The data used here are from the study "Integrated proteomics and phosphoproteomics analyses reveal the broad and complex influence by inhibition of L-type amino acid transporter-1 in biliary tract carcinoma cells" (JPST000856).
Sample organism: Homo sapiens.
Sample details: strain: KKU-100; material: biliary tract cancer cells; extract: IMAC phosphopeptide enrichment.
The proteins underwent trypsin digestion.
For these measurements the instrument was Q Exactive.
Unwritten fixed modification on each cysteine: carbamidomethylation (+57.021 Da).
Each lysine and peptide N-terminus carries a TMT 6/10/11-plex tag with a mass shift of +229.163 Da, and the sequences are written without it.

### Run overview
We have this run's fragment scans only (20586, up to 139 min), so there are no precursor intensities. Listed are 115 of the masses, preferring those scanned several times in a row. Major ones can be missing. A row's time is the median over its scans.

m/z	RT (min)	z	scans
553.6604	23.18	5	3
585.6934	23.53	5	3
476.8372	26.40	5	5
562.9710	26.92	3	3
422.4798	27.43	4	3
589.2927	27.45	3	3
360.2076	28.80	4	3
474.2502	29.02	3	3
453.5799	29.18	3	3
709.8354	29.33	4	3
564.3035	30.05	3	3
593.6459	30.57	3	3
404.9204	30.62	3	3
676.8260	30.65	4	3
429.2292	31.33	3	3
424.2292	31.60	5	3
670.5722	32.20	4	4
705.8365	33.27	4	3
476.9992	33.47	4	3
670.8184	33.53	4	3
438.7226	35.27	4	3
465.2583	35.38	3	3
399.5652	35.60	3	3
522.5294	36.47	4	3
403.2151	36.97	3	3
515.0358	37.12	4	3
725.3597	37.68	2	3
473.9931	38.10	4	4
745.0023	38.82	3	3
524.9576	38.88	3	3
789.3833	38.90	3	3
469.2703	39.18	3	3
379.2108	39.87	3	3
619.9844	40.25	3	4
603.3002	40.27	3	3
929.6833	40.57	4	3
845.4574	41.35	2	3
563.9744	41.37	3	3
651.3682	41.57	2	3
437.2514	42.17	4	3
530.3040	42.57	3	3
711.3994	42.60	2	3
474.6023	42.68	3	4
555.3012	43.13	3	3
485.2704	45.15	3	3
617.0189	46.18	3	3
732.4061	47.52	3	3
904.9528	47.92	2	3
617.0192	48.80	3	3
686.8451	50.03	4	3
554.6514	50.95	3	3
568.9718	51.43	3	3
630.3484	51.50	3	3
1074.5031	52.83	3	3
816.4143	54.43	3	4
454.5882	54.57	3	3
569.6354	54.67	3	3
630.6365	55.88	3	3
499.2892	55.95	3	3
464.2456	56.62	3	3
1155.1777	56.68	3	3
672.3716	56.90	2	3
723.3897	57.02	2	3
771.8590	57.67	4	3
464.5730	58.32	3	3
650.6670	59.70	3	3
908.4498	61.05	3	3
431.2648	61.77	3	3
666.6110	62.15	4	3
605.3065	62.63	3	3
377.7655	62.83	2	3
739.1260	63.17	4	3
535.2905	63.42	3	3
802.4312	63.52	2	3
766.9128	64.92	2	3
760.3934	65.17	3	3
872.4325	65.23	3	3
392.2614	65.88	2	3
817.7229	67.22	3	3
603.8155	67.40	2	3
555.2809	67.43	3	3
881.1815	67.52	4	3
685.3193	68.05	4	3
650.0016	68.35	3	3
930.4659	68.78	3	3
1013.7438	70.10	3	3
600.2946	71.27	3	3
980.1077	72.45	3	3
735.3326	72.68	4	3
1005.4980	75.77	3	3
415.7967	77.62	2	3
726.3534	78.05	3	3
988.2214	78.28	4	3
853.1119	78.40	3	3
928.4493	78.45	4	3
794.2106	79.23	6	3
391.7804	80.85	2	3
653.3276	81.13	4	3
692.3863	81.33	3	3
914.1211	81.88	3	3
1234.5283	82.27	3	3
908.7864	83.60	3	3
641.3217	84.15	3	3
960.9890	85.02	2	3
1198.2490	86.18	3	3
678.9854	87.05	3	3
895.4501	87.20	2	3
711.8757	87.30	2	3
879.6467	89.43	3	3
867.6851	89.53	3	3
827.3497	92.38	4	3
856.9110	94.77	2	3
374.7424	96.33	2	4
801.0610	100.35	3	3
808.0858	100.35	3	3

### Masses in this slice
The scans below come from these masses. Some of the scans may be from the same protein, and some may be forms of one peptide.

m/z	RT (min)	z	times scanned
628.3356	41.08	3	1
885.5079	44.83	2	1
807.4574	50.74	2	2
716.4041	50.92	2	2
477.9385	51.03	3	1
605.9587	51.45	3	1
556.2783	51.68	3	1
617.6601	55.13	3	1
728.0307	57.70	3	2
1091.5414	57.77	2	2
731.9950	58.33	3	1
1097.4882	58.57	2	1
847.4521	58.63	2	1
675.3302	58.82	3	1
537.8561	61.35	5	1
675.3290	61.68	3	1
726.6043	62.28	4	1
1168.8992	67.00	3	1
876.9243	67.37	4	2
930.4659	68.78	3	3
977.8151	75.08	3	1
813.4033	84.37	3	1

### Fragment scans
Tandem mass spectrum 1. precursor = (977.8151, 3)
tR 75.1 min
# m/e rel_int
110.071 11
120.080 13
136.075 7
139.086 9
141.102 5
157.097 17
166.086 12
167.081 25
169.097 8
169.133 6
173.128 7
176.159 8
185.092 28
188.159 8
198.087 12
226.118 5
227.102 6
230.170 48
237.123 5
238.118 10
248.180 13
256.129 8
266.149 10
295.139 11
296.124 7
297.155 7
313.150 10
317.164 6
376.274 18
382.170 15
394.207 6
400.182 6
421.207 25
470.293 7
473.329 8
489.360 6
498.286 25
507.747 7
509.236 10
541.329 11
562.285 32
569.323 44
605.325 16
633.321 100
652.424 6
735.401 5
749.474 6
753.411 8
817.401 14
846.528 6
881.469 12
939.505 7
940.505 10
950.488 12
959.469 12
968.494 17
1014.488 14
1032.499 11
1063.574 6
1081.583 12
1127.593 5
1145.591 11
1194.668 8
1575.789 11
Peak annotations: Imm-F 120.080 | y1 166.086 | cleaved tag 230.170 | y2 237.123 | int APS-H2O 238.118 | int APS 256.129 | int PPA 266.149 | int PSQ-H2O 295.139 | int QAP 297.155 | int PSQ 313.150 | int PPAQ 394.207 | int PSQS 400.182 | y4 421.207 | b3-CH4SO 498.286 | int PPAQD 509.236 | b3 562.285 | b4-CH4SO 569.323 | a4 605.325 | b4 633.321 | b6-CH4SO 753.411 | b6 817.401 | b7-CH4SO 881.469 | y9-H3PO4 939.505 | b8-CH4SO 968.494 | b8-H2O 1014.488 | b8 1032.499 | b9-CH4SO 1081.583 | b10-CH4SO 1194.668 | y15-H3PO4 1575.789
Suggested sequence: M[Oxidation]GQAPSQSLLPPAQDQPRS[Phospho]PVPSAF
Estimated probability: 90%
Source protein: Serine/arginine repetitive matrix protein 2 (SRRM2, Q9UQ35)

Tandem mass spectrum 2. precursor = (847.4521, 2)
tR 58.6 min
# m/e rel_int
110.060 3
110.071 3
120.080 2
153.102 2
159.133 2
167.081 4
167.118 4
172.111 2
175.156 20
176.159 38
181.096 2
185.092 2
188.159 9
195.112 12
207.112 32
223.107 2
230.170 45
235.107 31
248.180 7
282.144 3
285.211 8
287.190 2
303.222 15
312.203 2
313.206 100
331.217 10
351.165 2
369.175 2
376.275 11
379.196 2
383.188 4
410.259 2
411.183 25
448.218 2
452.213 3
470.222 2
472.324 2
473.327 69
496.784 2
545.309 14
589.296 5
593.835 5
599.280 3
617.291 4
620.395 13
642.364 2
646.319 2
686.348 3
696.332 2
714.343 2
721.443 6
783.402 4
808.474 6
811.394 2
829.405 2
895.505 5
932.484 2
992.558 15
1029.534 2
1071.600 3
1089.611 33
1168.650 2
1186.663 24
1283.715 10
Peak annotations: Imm-F 120.080 | cleaved tag 230.170 | int PPS 282.144 | int PPSS 369.175 | y1 376.275 | int PPPS 379.196 | a1 383.188 | b2-H3PO4 410.259 | b1 411.183 | int PPSST 470.222 | y2 473.327 | y7 2+ 496.784 | y8 2+ 545.309 | y9 2+ 593.835 | int PPSSTF 617.291 | y3 620.395 | y10 2+ 642.364 | y4 721.443 | y5 808.474 | y6 895.505 | y7 992.558 | y8-H2O 1071.600 | y8 1089.611 | y9-H2O 1168.650 | y9 1186.663 | y10 1283.715
Suggested sequence: T[Phospho]PPPPSSTFPK
Estimated probability: 99%
Source protein: Pleckstrin homology-like domain family B member 2 (PHLDB2, Q86SQ0)

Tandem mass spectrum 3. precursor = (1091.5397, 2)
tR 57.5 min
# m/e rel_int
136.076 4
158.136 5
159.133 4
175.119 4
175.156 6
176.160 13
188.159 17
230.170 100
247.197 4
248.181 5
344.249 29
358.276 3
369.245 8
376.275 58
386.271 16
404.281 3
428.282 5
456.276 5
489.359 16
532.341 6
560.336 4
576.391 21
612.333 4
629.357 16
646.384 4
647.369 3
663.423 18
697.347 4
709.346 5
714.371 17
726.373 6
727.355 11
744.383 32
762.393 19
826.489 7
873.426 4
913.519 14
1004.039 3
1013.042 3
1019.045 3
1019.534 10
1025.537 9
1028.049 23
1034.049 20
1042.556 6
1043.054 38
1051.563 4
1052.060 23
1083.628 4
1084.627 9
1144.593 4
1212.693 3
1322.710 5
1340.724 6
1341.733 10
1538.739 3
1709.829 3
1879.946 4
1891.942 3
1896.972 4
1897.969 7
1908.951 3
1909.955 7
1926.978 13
Peak annotations: Imm-Y 136.076 | cleaved tag 230.170 | a1 358.276 | y1 376.275 | b1 386.271 | b2-NH3 456.276 | y2 489.359 | a3 532.341 | b3 560.336 | y3 576.391 | b4-H3PO4 629.357 | y4 663.423 | b5-H3PO4 744.383 | y5 826.489 | b6-H3PO4 873.426 | y6 913.519 | p-H3PO4 2+ 1042.556 | y8 1083.628 | y10-H2O 1322.710 | y10 1340.724 | y10 isotope 1341.733
Suggested sequence: RSSS[Phospho]DEQGLSYSSLK
Estimated probability: 95%
Source protein: Interleukin-1 receptor accessory protein (IL1RAP, Q9NPH3)

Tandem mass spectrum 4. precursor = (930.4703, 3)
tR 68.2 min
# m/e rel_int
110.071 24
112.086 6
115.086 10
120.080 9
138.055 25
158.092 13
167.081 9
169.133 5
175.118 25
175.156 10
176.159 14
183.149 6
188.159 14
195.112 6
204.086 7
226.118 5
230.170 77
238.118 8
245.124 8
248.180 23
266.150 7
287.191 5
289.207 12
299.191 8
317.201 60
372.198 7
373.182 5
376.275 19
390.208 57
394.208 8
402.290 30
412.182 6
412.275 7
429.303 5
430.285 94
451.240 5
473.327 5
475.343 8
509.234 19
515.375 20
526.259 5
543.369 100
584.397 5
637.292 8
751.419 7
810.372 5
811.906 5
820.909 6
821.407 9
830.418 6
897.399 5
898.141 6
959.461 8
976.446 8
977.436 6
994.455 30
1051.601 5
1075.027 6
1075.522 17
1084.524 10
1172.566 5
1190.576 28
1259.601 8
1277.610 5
Peak annotations: Imm-R-NH3 112.086 | Imm-F 120.080 | y1-NH3 158.092 | y1 175.118 | int PP 195.112 | int QP 226.118 | cleaved tag 230.170 | y2-NH3 245.124 | int PPA 266.150 | a1 289.207 | b1 317.201 | y3-H2O 372.198 | y3-NH3 373.182 | y3 390.208 | int PPAQ 394.208 | a2 402.290 | int PAQD 412.182 | b2-H2O 412.275 | b2 430.285 | int PPAQD 509.234 | a3 515.375 | b3 543.369 | int PPAQDQ 637.292 | b12-H3PO4 2+ 751.419 | y7 810.372 | y15-H3PO4 2+ 820.909 | y15-H3PO4 2+ isotope 821.407 | y8 897.399 | y9-H2O 976.446 | y9-NH3 977.436 | y9 994.455 | b8 1051.601 | y20-H3PO4 2+ 1075.027 | y10-H2O 1075.522 | y11-H2O 1172.566 | y11 1190.576 | y12-H3PO4 1259.601
Suggested sequence: SLLPPAQDQPRS[Phospho]PVPSAFSDQSR
Estimated probability: 99%
Source protein: Serine/arginine repetitive matrix protein 2 (SRRM2, Q9UQ35)

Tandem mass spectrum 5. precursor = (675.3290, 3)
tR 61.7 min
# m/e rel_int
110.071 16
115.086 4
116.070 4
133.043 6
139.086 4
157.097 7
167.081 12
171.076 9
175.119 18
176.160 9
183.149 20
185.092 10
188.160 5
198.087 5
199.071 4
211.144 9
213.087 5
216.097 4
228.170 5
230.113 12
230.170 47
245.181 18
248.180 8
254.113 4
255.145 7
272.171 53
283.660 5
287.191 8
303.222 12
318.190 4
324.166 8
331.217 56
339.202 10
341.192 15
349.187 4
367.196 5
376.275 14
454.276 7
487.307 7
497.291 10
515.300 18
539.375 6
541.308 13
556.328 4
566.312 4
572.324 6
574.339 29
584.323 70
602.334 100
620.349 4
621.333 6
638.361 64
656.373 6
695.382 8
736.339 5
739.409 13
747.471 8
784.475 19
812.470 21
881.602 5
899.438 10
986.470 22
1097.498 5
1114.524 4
Peak annotations: Imm-C(cam) 133.043 | int PS-CO 157.097 | int PS-H2O 167.081 | y1 175.119 | int PL-CO 183.149 | int PS 185.092 | int QS-H2O 198.087 | int PL 211.144 | int QS 216.097 | cleaved tag 230.170 | y2-NH3 255.145 | y2 272.171 | a1 303.222 | b1 331.217 | int PLQ 339.202 | y3-H3PO4 341.192 | y4-H3PO4 454.276 | a3 487.307 | b3-H2O 497.291 | b3 515.300 | y5-H3PO4 541.308 | a4 574.339 | b4-H2O 584.323 | b4 602.334 | y6-H3PO4 638.361 | y6 736.339 | y7-H3PO4 739.409 | a6 784.475 | b6 812.470 | y8-H3PO4 899.438 | y9-H3PO4 986.470 | y10-H3PO4 1114.524
Suggested sequence: TPSSPLQSCTPSLS[Phospho]PR
Estimated probability: 99%
Source protein: Adrenocortical dysplasia protein homolog (ACD, Q96AP0)

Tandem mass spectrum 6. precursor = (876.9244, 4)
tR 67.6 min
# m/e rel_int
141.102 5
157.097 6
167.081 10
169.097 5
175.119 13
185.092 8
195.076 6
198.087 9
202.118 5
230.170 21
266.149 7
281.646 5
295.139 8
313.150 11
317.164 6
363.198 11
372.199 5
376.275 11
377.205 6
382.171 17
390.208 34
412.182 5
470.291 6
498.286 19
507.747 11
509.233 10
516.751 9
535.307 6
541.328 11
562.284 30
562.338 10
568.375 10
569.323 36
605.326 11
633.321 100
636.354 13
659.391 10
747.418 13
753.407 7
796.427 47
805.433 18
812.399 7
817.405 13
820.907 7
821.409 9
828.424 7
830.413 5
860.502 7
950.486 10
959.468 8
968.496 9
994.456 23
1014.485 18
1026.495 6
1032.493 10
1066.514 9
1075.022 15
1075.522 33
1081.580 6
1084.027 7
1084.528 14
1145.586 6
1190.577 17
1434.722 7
Compared with scan 1, this peptide measures about 573.25 Da heavier. Recurring here: that scan's b3, b4, b6 and b8. Shifted by that mass: that scan's y4 to 994.456 (y9 here).
Peak annotations: y1 175.119 | cleaved tag 230.170 | int PPA 266.149 | int PSQ-H2O 295.139 | int PSQ 313.150 | y3-H2O 372.199 | b1 377.205 | y3 390.208 | int PAQD 412.182 | b3-CH4SO 498.286 | int PPAQD 509.233 | b3 562.284 | b4-CH4SO 569.323 | a4 605.326 | b4 633.321 | b6-CH4SO 753.407 | b6 817.405 | y15-H3PO4 2+ 820.907 | y15-H3PO4 2+ isotope 821.409 | b8-CH4SO 968.496 | y9 994.456 | b8-H2O 1014.485 | y19-H3PO4 2+ 1026.495 | b8 1032.493 | y20-H3PO4 2+ 1075.022 | y10-H2O 1075.522 | b9-CH4SO 1081.580 | b9 1145.586 | y11 1190.577
Suggested sequence: M[Oxidation]GQAPSQSLLPPAQDQPRS[Phospho]PVPSAFSDQSR
Estimated probability: 90%
Source protein: Serine/arginine repetitive matrix protein 2 (SRRM2, Q9UQ35)

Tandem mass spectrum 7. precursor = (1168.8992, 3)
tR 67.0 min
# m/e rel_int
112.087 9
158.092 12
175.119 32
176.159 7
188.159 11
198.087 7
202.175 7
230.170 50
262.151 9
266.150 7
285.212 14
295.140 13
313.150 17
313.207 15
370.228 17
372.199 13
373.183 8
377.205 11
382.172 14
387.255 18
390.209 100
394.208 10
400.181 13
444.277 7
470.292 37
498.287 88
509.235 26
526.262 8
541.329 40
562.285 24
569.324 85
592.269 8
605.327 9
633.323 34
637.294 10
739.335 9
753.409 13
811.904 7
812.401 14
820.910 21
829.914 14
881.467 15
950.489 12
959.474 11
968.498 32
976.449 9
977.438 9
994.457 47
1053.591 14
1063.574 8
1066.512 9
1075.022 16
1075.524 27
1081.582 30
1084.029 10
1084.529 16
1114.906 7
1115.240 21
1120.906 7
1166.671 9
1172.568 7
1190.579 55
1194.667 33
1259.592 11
Peak annotations: Imm-R-NH3 112.087 | y1-NH3 158.092 | y1 175.119 | cleaved tag 230.170 | y2 262.151 | int PPA 266.150 | int PSQ-H2O 295.140 | int PSQ 313.150 | b2-CH4SO 370.228 | y3-H2O 372.199 | y3-NH3 373.183 | b1 377.205 | y3 390.209 | int PPAQ 394.208 | int PSQS 400.181 | b3-CH4SO 498.287 | int PPAQD 509.235 | b3 562.285 | b4-CH4SO 569.324 | y5 592.269 | a4 605.327 | b4 633.323 | int PPAQDQ 637.294 | y6 739.335 | b6-CH4SO 753.409 | y15-H3PO4 2+ 820.910 | b7-CH4SO 881.467 | b8-CH4SO 968.498 | y9-H2O 976.449 | y9-NH3 977.438 | y9 994.457 | y20-H3PO4 2+ 1075.022 | y10-H2O 1075.524 | b9-CH4SO 1081.582 | y11-H2O 1172.568 | y11 1190.579 | b10-CH4SO 1194.667 | y12-H3PO4 1259.592
Suggested sequence: M[Oxidation]GQAPSQSLLPPAQDQPRS[Phospho]PVPSAFSDQSR
Estimated probability: 45%
Not ruled out: M[Oxidation]GQAPS[Phospho]QSLLPPAQDQPRSPVPSAFSDQSR, 30%; M[Oxidation]GQAPSQS[Phospho]LLPPAQDQPRSPVPSAFSDQSR, 10%
Localization is not certain.
Source protein: Serine/arginine repetitive matrix protein 2 (SRRM2, Q9UQ35)

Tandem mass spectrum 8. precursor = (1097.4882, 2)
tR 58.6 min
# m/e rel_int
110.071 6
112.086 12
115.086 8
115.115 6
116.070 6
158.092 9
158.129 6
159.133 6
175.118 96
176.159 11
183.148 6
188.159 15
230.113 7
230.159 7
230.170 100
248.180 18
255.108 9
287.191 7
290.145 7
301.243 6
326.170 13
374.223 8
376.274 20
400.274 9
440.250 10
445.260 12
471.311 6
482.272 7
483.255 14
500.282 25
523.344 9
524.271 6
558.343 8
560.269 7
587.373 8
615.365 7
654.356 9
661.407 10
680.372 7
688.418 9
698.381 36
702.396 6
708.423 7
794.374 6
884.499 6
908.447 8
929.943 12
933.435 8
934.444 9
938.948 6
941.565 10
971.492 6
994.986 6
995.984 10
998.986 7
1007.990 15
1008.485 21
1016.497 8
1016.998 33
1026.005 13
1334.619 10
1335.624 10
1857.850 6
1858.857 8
Peak annotations: Imm-R-NH3 112.086 | y1-NH3 158.092 | y1 175.118 | cleaved tag 230.170 | y2 290.145 | int PLD 326.170 | y4-H2O 482.272 | y4-NH3 483.255 | y4 500.282 | int PTPLD 524.271 | b3-CH4SO 560.269 | y6-H2O 680.372 | y6 698.381 | b5-CH4SO 794.374
Suggested sequence: M[Oxidation]SCFSRPSMS[Phospho]PTPLDR
Estimated probability: 70%
Not ruled out: M[Oxidation]SCFS[Phospho]RPSMSPTPLDR, 5%; M[Oxidation]SCFSRPS[Phospho]MSPTPLDR, 5%; M[Oxidation]S[Phospho]CFSRPSMSPTPLDR, 5%
Localization is not certain.
Source protein: Serine/arginine repetitive matrix protein 2 (SRRM2, Q9UQ35)

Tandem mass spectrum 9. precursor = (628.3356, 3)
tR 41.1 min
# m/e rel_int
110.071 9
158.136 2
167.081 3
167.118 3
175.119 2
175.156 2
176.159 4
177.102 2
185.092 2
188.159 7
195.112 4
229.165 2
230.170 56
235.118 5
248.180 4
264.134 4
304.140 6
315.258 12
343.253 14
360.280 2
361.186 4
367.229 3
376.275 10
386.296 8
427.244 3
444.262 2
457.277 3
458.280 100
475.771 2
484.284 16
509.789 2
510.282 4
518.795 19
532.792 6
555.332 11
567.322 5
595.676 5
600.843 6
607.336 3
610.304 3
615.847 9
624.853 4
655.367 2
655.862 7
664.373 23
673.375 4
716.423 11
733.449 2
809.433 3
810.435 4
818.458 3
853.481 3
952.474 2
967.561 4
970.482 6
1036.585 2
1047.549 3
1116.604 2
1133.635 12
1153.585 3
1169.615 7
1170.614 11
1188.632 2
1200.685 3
Peak annotations: Imm-H 110.071 | int PP-CO 167.118 | int PP 195.112 | cleaved tag 230.170 | int PH 235.118 | a1 315.258 | b1 343.253 | y4 2+ 367.229 | y1 376.275 | y5-NH3 2+ 427.244 | b2 458.280 | y6-NH3 2+ 475.771 | y6 2+ 484.284 | y7-H3PO4 2+ 518.795 | b3 555.332 | y8-H3PO4 2+ 567.322 | p-H3PO4 3+ 595.676 | y9-H3PO4 2+ 615.847 | y10-H3PO4 2+ 664.373 | y4-NH3 716.423 | y4 733.449 | b6-H3PO4 818.458 | y5-NH3 853.481 | y6 967.561 | y7-H3PO4 1036.585 | y8-H3PO4 1133.635
Suggested sequence: LDPPPS[Phospho]PHSNRK
Estimated probability: 99%
Source protein: Arf-GAP with GTPase, ANK repeat and PH domain-containing protein 3 (AGAP3, Q96P47)

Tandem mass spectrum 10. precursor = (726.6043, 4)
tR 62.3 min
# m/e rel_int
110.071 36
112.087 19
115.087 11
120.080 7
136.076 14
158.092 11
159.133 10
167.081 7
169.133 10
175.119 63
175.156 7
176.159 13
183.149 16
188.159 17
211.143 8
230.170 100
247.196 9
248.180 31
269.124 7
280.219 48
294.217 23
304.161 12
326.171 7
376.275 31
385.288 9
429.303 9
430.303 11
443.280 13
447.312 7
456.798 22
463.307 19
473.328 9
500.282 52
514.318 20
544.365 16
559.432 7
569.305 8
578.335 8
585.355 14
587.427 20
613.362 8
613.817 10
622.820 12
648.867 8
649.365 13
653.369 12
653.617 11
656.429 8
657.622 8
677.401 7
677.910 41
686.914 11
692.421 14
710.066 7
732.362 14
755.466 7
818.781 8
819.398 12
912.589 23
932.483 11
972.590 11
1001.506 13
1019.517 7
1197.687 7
Peak annotations: Imm-R-NH3 112.087 | Imm-Y 136.076 | y1-NH3 158.092 | y1 175.119 | cleaved tag 230.170 | b1 2+ 294.217 | y2 304.161 | int PID 326.171 | b4 2+ 456.798 | y4 500.282 | a1 559.432 | y5-H3PO4 569.305 | b1 587.427 | b8 2+ 692.421 | y6-H3PO4 732.362 | y7-H3PO4 819.398 | b4 912.589 | y8-H3PO4 932.483
Suggested sequence: KPIDSLRDS[Phospho]RS[Phospho]LSYS[Phospho]PVER
Estimated probability: 70%
Not ruled out: KPIDS[Phospho]LRDS[Phospho]RSLSYS[Phospho]PVER, 25%
Localization is not certain.
Source protein: Serine/arginine repetitive matrix protein 2 (SRRM2, Q9UQ35)

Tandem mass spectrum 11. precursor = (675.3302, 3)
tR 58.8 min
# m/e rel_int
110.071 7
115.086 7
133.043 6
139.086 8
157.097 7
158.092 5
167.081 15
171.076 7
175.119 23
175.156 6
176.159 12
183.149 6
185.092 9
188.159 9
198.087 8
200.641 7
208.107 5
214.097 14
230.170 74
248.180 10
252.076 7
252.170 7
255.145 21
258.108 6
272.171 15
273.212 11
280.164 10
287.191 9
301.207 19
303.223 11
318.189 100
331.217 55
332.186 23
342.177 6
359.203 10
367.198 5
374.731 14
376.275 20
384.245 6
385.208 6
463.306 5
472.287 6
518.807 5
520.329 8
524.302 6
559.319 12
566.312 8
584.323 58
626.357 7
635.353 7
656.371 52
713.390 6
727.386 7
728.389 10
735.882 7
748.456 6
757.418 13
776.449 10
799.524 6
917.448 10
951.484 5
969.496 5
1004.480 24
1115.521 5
The same precursor as scan 5, but 3 min earlier. A modification may sit on another residue here, which would move the fragments between the two sites. Shared peaks include scan 5's b1, y1 and y2.
Peak annotations: Imm-C(cam) 133.043 | y1-NH3 158.092 | y1 175.119 | cleaved tag 230.170 | y2-NH3 255.145 | y2 272.171 | y5 2+ 280.164 | a1 303.223 | b1 331.217 | y3-NH3 342.177 | y3 359.203 | int PSLS 385.208 | y4 472.287 | y5 559.319 | b4-H3PO4 584.323 | y6 656.371 | y7 757.418 | y8 917.448 | y9 1004.480 | y10-NH3 1115.521
Suggested sequence: TPSS[Phospho]PLQSCTPSLSPR
Estimated probability: 75%
Not ruled out: TPS[Phospho]SPLQSCTPSLSPR, 20%
Localization is not certain.
Source protein: Adrenocortical dysplasia protein homolog (ACD, Q96AP0)

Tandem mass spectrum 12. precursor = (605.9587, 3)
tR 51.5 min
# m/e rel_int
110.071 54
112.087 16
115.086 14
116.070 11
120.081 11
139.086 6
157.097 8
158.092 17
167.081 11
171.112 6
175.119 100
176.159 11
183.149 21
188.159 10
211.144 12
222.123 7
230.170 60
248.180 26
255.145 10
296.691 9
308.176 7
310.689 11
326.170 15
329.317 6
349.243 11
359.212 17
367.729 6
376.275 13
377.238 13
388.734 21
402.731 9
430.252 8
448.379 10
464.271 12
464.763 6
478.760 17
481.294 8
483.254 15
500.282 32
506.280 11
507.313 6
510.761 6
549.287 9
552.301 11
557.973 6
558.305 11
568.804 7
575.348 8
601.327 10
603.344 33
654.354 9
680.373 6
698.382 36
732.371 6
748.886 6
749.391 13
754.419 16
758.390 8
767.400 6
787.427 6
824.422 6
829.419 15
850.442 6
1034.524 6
Peak annotations: Imm-R-NH3 112.087 | Imm-F 120.081 | y1-NH3 158.092 | y1 175.119 | cleaved tag 230.170 | b3 2+ 310.689 | int PLD 326.170 | a1 349.243 | b4 2+ 359.212 | b1 377.238 | b5 2+ 402.731 | b2 464.271 | y4-NH3 483.254 | y4 500.282 | b7-H3PO4 2+ 510.761 | y5 601.327 | b3-NH3 603.344 | y6-H2O 680.373 | y6 698.382 | y7-H3PO4 767.400 | b5-NH3 787.427
Suggested sequence: FSRPSM[Oxidation]S[Phospho]PTPLDR
Estimated probability: 99%
Source protein: Serine/arginine repetitive matrix protein 2 (SRRM2, Q9UQ35)

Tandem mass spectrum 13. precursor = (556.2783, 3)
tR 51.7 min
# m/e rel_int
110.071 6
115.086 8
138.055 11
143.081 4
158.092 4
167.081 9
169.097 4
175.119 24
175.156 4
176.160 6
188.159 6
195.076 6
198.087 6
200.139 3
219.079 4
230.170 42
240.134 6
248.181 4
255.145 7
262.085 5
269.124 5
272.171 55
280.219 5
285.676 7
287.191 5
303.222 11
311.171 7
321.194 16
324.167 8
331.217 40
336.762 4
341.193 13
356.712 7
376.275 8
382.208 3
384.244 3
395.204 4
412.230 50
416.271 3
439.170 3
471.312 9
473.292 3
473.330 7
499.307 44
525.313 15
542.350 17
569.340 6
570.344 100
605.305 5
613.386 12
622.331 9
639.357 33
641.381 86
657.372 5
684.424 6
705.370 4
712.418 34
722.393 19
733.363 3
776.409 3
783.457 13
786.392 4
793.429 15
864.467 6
Peak annotations: int AA-CO 115.086 | int AA 143.081 | y1-NH3 158.092 | int PA 169.097 | y1 175.119 | int AM[Oxidation] 219.079 | cleaved tag 230.170 | int PAA 240.134 | y2-NH3 255.145 | int M[Oxidation]N 262.085 | y2 272.171 | a1 303.222 | int PAAA 311.171 | b1 331.217 | y3-H3PO4 341.193 | int PAAAA 382.208 | y4-H3PO4 412.230 | y3 439.170 | a3 471.312 | b3 499.307 | y5-H3PO4 525.313 | a4 542.350 | b4 570.344 | a5 613.386 | y6-H3PO4 639.357 | b5 641.381 | a6 684.424 | b6 712.418 | b7 783.457 | y7-H3PO4 786.392
Suggested sequence: TPAAAAAM[Oxidation]NLAS[Phospho]PR
Estimated probability: 99%
Source protein: Serine/arginine repetitive matrix protein 2 (SRRM2, Q9UQ35)

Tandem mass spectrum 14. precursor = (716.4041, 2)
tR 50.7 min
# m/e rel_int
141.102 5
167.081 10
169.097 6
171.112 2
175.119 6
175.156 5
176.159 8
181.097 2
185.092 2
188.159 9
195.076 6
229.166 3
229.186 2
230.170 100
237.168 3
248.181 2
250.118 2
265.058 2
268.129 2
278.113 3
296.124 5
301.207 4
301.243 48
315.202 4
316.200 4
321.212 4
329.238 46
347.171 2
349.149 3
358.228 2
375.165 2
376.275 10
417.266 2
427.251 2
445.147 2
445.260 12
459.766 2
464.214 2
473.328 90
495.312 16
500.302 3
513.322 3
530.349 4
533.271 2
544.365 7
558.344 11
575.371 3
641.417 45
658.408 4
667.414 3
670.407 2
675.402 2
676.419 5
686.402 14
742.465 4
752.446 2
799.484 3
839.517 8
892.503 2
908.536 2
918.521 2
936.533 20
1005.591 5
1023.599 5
Peak annotations: int PA-CO 141.102 | int PA 169.097 | cleaved tag 230.170 | int PS[Phospho] 265.058 | a1 301.243 | y4 2+ 321.212 | b1 329.238 | y1 376.275 | y2 473.328 | b3-H3PO4 495.312 | y3 544.365 | y4 641.417 | p-H3PO4 2+ 667.414 | y5 742.465 | y6 839.517 | y7-H3PO4 908.536 | y8-H3PO4 1005.591
Suggested sequence: VPS[Phospho]PTPAPK
Estimated probability: 99%
Source protein: Serine/arginine repetitive matrix protein 2 (SRRM2, Q9UQ35)

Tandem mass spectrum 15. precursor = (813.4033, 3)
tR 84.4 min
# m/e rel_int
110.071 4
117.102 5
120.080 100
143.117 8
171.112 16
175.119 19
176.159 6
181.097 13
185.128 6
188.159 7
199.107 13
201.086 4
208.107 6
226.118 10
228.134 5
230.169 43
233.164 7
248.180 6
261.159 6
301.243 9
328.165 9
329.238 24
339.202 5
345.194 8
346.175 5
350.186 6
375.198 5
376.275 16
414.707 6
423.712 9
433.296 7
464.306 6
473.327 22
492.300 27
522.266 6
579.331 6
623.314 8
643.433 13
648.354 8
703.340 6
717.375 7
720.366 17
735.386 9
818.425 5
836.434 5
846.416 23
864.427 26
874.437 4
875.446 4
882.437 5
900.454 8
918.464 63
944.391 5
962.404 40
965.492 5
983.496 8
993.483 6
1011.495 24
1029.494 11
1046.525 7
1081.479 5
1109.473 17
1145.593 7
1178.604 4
Peak annotations: Imm-F 120.080 | int AV-CO 143.117 | int AV 171.112 | y1 175.119 | int PT-H2O 181.097 | int LA 185.128 | int PT 199.107 | int AE 201.086 | int QP 226.118 | int VQ 228.134 | cleaved tag 230.169 | int FL-CO 233.164 | int FL 261.159 | a1 301.243 | int PTF-H2O 328.165 | b1 329.238 | int PTF 346.175 | y3 375.198 | a2 464.306 | b2 492.300 | y4 522.266 | b3 579.331 | y5 623.314 | b4-H3PO4 648.354 | y6-NH3 703.340 | y6 720.366 | b5-H3PO4 735.386 | b6-H3PO4 864.427 | y8-H2O 900.454 | y8 918.464 | b6-H2O 944.391 | b6 962.404 | b7-H3PO4 1011.495 | y9-NH3 1029.494 | y9 1046.525 | a7 1081.479 | b7 1109.473 | y10 1145.593
Suggested sequence: VYSS[Phospho]SEFLAVQPTPTFAER
Estimated probability: 85%
Not ruled out: VYSSS[Phospho]EFLAVQPTPTFAER, 10%
Localization is not certain.
Source protein: Microtubule-associated serine/threonine-protein kinase 3 (MAST3, O60307)

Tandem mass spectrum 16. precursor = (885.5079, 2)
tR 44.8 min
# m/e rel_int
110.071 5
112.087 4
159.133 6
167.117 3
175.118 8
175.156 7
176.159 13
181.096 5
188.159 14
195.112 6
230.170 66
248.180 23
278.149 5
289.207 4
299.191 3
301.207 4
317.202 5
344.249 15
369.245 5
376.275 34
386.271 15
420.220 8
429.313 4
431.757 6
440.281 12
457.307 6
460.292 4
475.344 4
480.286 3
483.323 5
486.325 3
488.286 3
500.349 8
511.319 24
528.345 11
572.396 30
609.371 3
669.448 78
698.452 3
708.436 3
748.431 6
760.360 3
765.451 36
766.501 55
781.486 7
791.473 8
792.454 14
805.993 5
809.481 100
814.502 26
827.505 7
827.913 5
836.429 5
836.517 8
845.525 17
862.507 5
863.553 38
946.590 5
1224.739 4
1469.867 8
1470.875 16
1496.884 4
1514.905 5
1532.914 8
Peak annotations: Imm-R-NH3 112.087 | int PP-CO 167.117 | int PP 195.112 | cleaved tag 230.170 | y1 376.275 | b1 386.271 | a2 429.313 | b2-NH3 440.281 | b2 457.307 | y2 475.344 | int PPPPV 488.286 | a3 500.349 | b3-NH3 511.319 | b3 528.345 | y3 572.396 | y4 669.448 | b5-H2O 708.436 | y5 766.501 | b6-H3PO4 809.481 | p-H3PO4 2+ 836.517 | y6 863.553 | y7-H3PO4 946.590
Suggested sequence: RAAPTT[Phospho]PPPPVK
Estimated probability: 95%
Source protein: NCK-interacting protein with SH3 domain (NCKIPSD, Q9NZQ3)

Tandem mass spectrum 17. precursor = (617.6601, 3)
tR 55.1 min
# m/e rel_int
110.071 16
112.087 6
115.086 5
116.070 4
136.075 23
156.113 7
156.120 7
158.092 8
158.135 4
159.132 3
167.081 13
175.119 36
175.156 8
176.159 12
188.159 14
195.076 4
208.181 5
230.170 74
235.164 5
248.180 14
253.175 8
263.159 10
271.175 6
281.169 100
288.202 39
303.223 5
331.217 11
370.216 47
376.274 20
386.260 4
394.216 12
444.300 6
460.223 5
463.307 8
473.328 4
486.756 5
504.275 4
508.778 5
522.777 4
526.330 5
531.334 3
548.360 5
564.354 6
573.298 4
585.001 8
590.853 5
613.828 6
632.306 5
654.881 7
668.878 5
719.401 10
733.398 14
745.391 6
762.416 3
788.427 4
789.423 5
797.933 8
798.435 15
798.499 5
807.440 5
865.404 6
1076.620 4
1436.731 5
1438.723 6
Peak annotations: Imm-R-NH3 112.087 | Imm-Y 136.075 | y1-NH3 158.092 | y1 175.119 | cleaved tag 230.170 | y2-NH3 271.175 | y2 288.202 | a1 303.223 | b1 331.217 | b2 444.300 | y4 504.275 | b5 2+ 526.330 | b3 531.334 | y5-H3PO4 573.298 | p-H3PO4 3+ 585.001 | b6 2+ 590.853 | b8-H3PO4 2+ 668.878 | b9-H3PO4 2+ 733.398 | y7-H3PO4 865.404
Suggested sequence: TLSKYES[Phospho]SEIR
Estimated probability: 95%
Source protein: Protein disulfide isomerase CRELD2 (CRELD2, Q6UXH1)

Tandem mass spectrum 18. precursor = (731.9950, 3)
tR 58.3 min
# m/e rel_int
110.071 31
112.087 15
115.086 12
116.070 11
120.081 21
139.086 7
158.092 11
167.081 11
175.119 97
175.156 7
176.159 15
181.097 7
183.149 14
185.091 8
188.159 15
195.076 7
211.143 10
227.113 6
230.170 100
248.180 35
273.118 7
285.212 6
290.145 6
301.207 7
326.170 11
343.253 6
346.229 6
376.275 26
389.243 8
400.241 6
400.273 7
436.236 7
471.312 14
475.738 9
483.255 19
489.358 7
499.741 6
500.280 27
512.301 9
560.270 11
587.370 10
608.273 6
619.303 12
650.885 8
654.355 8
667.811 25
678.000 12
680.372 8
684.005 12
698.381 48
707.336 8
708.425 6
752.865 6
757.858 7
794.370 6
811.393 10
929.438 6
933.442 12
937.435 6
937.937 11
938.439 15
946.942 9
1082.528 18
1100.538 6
Against scan 12, this peptide measures about 378.11 Da heavier. Shared peaks include that scan's y1, y4 and y6. Moved by the same mass, divided by the ion's charge: scan 12's b3 2+ to 499.741 (b6 2+ here).
Peak annotations: Imm-R-NH3 112.087 | Imm-F 120.081 | y1-NH3 158.092 | y1 175.119 | cleaved tag 230.170 | y2-NH3 273.118 | y2 290.145 | int PLD 326.170 | y4-NH3 483.255 | b6 2+ 499.741 | y4 500.280 | b3 608.273 | y6-H2O 680.372 | y6 698.381
Suggested sequence: MSCFSRPSM[Oxidation]S[Phospho]PTPLDR
Estimated probability: 75%
Not ruled out: MSCFSRPS[Phospho]M[Oxidation]SPTPLDR, 10%
Localization is not certain.
Source protein: Serine/arginine repetitive matrix protein 2 (SRRM2, Q9UQ35)

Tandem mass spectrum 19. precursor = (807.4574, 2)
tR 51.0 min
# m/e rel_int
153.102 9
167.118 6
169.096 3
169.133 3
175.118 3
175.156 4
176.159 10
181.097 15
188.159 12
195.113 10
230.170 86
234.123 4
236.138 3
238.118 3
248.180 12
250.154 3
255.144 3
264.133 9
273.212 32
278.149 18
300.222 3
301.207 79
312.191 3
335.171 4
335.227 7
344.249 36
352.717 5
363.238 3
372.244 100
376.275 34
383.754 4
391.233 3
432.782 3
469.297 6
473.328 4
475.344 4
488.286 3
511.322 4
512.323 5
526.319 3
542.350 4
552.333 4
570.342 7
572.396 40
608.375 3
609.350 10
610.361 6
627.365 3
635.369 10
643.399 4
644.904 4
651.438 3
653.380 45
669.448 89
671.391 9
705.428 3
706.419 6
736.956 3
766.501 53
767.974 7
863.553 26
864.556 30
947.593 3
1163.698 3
Compared with scan 16, the neutral mass is about 156.10 Da lighter. Recurring here: scan 16's y1, y2, y3, y4, y5 and y6. Moved by the same mass: that scan's b2 to 301.207 (b1 here), b3 to 372.244 (b2 here).
Peak annotations: int PP-CO 167.118 | int AP 169.096 | int PP 195.113 | cleaved tag 230.170 | a1 273.212 | b1 301.207 | a2 344.249 | b2 372.244 | y1 376.275 | y5 2+ 383.754 | int PPPV 391.233 | b3 469.297 | y2 475.344 | int PPPPV 488.286 | a4 542.350 | b4-H2O 552.333 | b4 570.342 | y3 572.396 | y4-H2O 651.438 | b5-H3PO4 653.380 | y4 669.448 | y5 766.501 | y6 863.553
Suggested sequence: AAPTT[Phospho]PPPPVK
Estimated probability: 98%
Source protein: NCK-interacting protein with SH3 domain (NCKIPSD, Q9NZQ3)

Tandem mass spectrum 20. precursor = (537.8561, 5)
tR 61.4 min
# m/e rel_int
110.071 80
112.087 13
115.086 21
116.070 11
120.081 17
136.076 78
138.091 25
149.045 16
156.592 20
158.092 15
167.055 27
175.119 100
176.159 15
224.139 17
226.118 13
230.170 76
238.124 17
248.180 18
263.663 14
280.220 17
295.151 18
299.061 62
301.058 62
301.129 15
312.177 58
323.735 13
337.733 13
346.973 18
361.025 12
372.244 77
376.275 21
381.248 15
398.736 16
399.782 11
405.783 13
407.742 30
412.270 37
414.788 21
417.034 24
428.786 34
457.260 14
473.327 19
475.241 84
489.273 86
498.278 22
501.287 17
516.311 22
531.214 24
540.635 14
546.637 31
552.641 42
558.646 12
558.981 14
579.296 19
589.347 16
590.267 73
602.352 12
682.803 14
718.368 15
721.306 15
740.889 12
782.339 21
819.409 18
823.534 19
Peak annotations: Imm-H 110.071 | Imm-R-NH3 112.087 | Imm-Y 136.076 | y2 2+ 156.592 | y1-NH3 158.092 | y1 175.119 | cleaved tag 230.170 | y3 2+ 238.124 | y2-NH3 295.151 | y2 312.177 | b2 2+ 337.733 | b3-H3PO4 2+ 372.244 | b4-H3PO4 2+ 428.786 | y3 475.241 | y4 590.267 | y11 2+ 682.803 | y5 721.306
Suggested sequence: KSS[Phospho]IS[Phospho]SISGRDDLMDYHR
Estimated probability: 40%
Not ruled out: KSS[Phospho]ISS[Phospho]ISGRDDLMDYHR, 35%; KS[Phospho]SIS[Phospho]SISGRDDLMDYHR, 5%; KS[Phospho]SISS[Phospho]ISGRDDLMDYHR, 5%
Localization is not certain.
Source protein: Pleckstrin homology-like domain family B member 2 (PHLDB2, Q86SQ0)

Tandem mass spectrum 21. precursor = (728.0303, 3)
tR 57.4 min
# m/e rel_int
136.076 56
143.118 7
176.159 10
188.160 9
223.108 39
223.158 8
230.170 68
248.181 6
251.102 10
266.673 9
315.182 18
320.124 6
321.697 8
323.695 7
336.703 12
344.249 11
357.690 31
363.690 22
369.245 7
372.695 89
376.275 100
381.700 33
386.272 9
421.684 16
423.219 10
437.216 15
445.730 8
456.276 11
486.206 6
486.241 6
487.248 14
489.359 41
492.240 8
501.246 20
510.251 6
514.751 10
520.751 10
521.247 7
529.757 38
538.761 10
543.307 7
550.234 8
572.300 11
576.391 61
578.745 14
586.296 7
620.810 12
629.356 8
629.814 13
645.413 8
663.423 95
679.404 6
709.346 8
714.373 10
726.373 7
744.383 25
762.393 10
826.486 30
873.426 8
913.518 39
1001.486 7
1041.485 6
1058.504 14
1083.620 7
The same neutral mass as scan 3, at another charge and at about the same time. The peaks in common include scan 3's b1, y1, y2, y3, y4, y5, y6 and y8.
Peak annotations: Imm-Y 136.076 | int SY-CO 223.108 | cleaved tag 230.170 | int SY 251.102 | b4-H3PO4 2+ 315.182 | b5-H3PO4 2+ 372.695 | y1 376.275 | b1 386.272 | b5 2+ 421.684 | b6-H3PO4 2+ 437.216 | b2-NH3 456.276 | b6 2+ 486.206 | y2 489.359 | b7-H3PO4 2+ 501.246 | b8-H3PO4 2+ 529.757 | b3-NH3 543.307 | b7 2+ 550.234 | y3 576.391 | b8 2+ 578.745 | b9-H3PO4 2+ 586.296 | b4-H3PO4 629.356 | b10-H3PO4 2+ 629.814 | y4-H2O 645.413 | y4 663.423 | b5-H3PO4 744.383 | y5 826.486 | b6-H3PO4 873.426 | y6 913.518 | b7-H3PO4 1001.486 | b8-H3PO4 1058.504 | y8 1083.620
Suggested sequence: RSSS[Phospho]DEQGLSYSSLK
Estimated probability: 85%
Not ruled out: RSS[Phospho]SDEQGLSYSSLK, 10%
Localization is not certain.
Source protein: Interleukin-1 receptor accessory protein (IL1RAP, Q9NPH3)

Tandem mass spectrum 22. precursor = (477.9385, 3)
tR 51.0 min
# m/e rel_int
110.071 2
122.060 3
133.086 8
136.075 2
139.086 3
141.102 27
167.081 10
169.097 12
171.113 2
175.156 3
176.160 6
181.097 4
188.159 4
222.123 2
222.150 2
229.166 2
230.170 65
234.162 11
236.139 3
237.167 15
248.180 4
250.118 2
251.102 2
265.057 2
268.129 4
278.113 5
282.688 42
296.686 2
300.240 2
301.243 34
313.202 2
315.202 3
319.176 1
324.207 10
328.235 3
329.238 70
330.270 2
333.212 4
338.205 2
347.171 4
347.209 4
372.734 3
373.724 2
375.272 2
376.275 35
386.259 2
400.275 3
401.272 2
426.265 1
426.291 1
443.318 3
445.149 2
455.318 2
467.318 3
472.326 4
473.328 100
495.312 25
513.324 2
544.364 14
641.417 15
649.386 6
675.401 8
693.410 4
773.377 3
Same neutral mass as scan 14, in a different charge state and at about the same time. Recurring here: that scan's b1, y1, y2, y3 and y4.
Peak annotations: int PA-CO 141.102 | int PA 169.097 | cleaved tag 230.170 | y2 2+ 237.167 | int PS[Phospho] 265.057 | a1 301.243 | b1 329.238 | y1 376.275 | b2 426.291 | y2-H2O 455.318 | y2 473.328 | b3-H3PO4 495.312 | y3 544.364 | y4 641.417 | b5-H3PO4 693.410 | b5-H2O 773.377
Suggested sequence: VPS[Phospho]PTPAPK
Estimated probability: 85%
Not ruled out: VPSPT[Phospho]PAPK, 15%
Localization is not certain.
Source protein: Serine/arginine repetitive matrix protein 2 (SRRM2, Q9UQ35)

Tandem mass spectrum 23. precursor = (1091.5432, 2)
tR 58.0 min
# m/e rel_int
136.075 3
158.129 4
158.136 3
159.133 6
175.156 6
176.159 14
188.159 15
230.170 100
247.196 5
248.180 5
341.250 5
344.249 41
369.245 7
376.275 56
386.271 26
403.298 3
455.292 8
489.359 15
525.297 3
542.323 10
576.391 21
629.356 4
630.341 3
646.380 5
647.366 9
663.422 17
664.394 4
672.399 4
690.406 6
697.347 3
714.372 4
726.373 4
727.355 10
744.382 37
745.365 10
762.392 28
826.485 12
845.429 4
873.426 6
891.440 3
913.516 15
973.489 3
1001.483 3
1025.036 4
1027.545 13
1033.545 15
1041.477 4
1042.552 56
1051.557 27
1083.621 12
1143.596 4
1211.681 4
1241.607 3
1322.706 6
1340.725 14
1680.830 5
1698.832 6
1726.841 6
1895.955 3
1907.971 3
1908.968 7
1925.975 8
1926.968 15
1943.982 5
Peak annotations: Imm-Y 136.075 | cleaved tag 230.170 | y1 376.275 | b1 386.271 | b2-H2O 455.292 | y2 489.359 | b3-H2O 542.323 | y3 576.391 | b4-H2O 629.356 | b4-NH3 630.341 | b4 647.366 | y4 663.422 | b5-H2O 744.382 | b5-NH3 745.365 | b5 762.392 | y5 826.485 | b6-H2O 873.426 | b6 891.440 | b7-H2O 1001.483 | p-H3PO4 2+ 1042.552 | y10-H3PO4 1322.706 | y14-H3PO4 1698.832
Suggested sequence: RSSSDEQGLS[Phospho]YSSLK
Estimated probability: 30%
Not ruled out: RS[Phospho]SSDEQGLSYSSLK, 30%; RSSS[Phospho]DEQGLSYSSLK, 20%; RSS[Phospho]SDEQGLSYSSLK, 10%
Localization is not certain.
Source protein: Interleukin-1 receptor accessory protein (IL1RAP, Q9NPH3)

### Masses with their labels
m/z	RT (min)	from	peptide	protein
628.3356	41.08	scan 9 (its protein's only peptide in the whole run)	LDPPPS[Phospho]PHSNRK	AGAP3 (rests on one peptide)
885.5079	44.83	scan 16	RAAPTT[Phospho]PPPPVK	NCKIPSD
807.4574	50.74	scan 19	AAPTT[Phospho]PPPPVK	NCKIPSD
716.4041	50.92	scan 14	VPS[Phospho]PTPAPK	SRRM2
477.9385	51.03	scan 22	VPS[Phospho]PTPAPK (site uncertain)	SRRM2
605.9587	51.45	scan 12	FSRPSM[Oxidation]S[Phospho]PTPLDR	SRRM2
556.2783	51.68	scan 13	TPAAAAAM[Oxidation]NLAS[Phospho]PR	SRRM2
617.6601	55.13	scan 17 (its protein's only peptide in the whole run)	TLSKYES[Phospho]SEIR	CRELD2 (rests on one peptide)
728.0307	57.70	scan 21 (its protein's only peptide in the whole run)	RSSS[Phospho]DEQGLSYSSLK (site uncertain)	IL1RAP (rests on one peptide)
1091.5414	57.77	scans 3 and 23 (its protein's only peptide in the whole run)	RSSS[Phospho]DEQGLSYSSLK	IL1RAP (rests on one peptide)
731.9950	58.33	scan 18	MSCFSRPSM[Oxidation]S[Phospho]PTPLDR (site uncertain)	SRRM2
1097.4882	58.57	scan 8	M[Oxidation]SCFSRPSMS[Phospho]PTPLDR (site uncertain)	SRRM2
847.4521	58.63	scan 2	T[Phospho]PPPPSSTFPK	PHLDB2
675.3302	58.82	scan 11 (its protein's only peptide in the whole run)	TPSS[Phospho]PLQSCTPSLSPR (site uncertain)	ACD (rests on one peptide)
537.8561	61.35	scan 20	KSS[Phospho]IS[Phospho]SISGRDDLMDYHR (site uncertain)	PHLDB2
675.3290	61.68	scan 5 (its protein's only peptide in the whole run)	TPSSPLQSCTPSLS[Phospho]PR	ACD (rests on one peptide)
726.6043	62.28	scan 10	KPIDSLRDS[Phospho]RS[Phospho]LSYS[Phospho]PVER (site uncertain)	SRRM2
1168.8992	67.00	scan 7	M[Oxidation]GQAPSQSLLPPAQDQPRS[Phospho]PVPSAFSDQSR (site uncertain)	SRRM2
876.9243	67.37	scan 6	M[Oxidation]GQAPSQSLLPPAQDQPRS[Phospho]PVPSAFSDQSR	SRRM2
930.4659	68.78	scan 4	SLLPPAQDQPRS[Phospho]PVPSAFSDQSR	SRRM2
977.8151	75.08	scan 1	M[Oxidation]GQAPSQSLLPPAQDQPRS[Phospho]PVPSAF	SRRM2
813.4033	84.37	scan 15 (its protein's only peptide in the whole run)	VYSS[Phospho]SEFLAVQPTPTFAER (site uncertain)	MAST3 (rests on one peptide)

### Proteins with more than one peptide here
- Scans 1, 4, 6, 7, 8, 10, 12, 13, 14, 18 and 22: 8 peptides of Serine/arginine repetitive matrix protein 2 (SRRM2, Q9UQ35). These scans cover residues 2114-2129, 2261-2274, 2431-2460, 2579-2587 and 2680-2698 of its 2752 residues.
- Scans 2 and 20: 2 peptides of Pleckstrin homology-like domain family B member 2 (PHLDB2, Q86SQ0). These scans cover residues 413-430 and 550-560 of its 1253 residues.
- Scans 16 and 19: 2 peptides of NCK-interacting protein with SH3 domain (NCKIPSD, Q9NZQ3). These scans cover residues 176-187 of its 722 residues.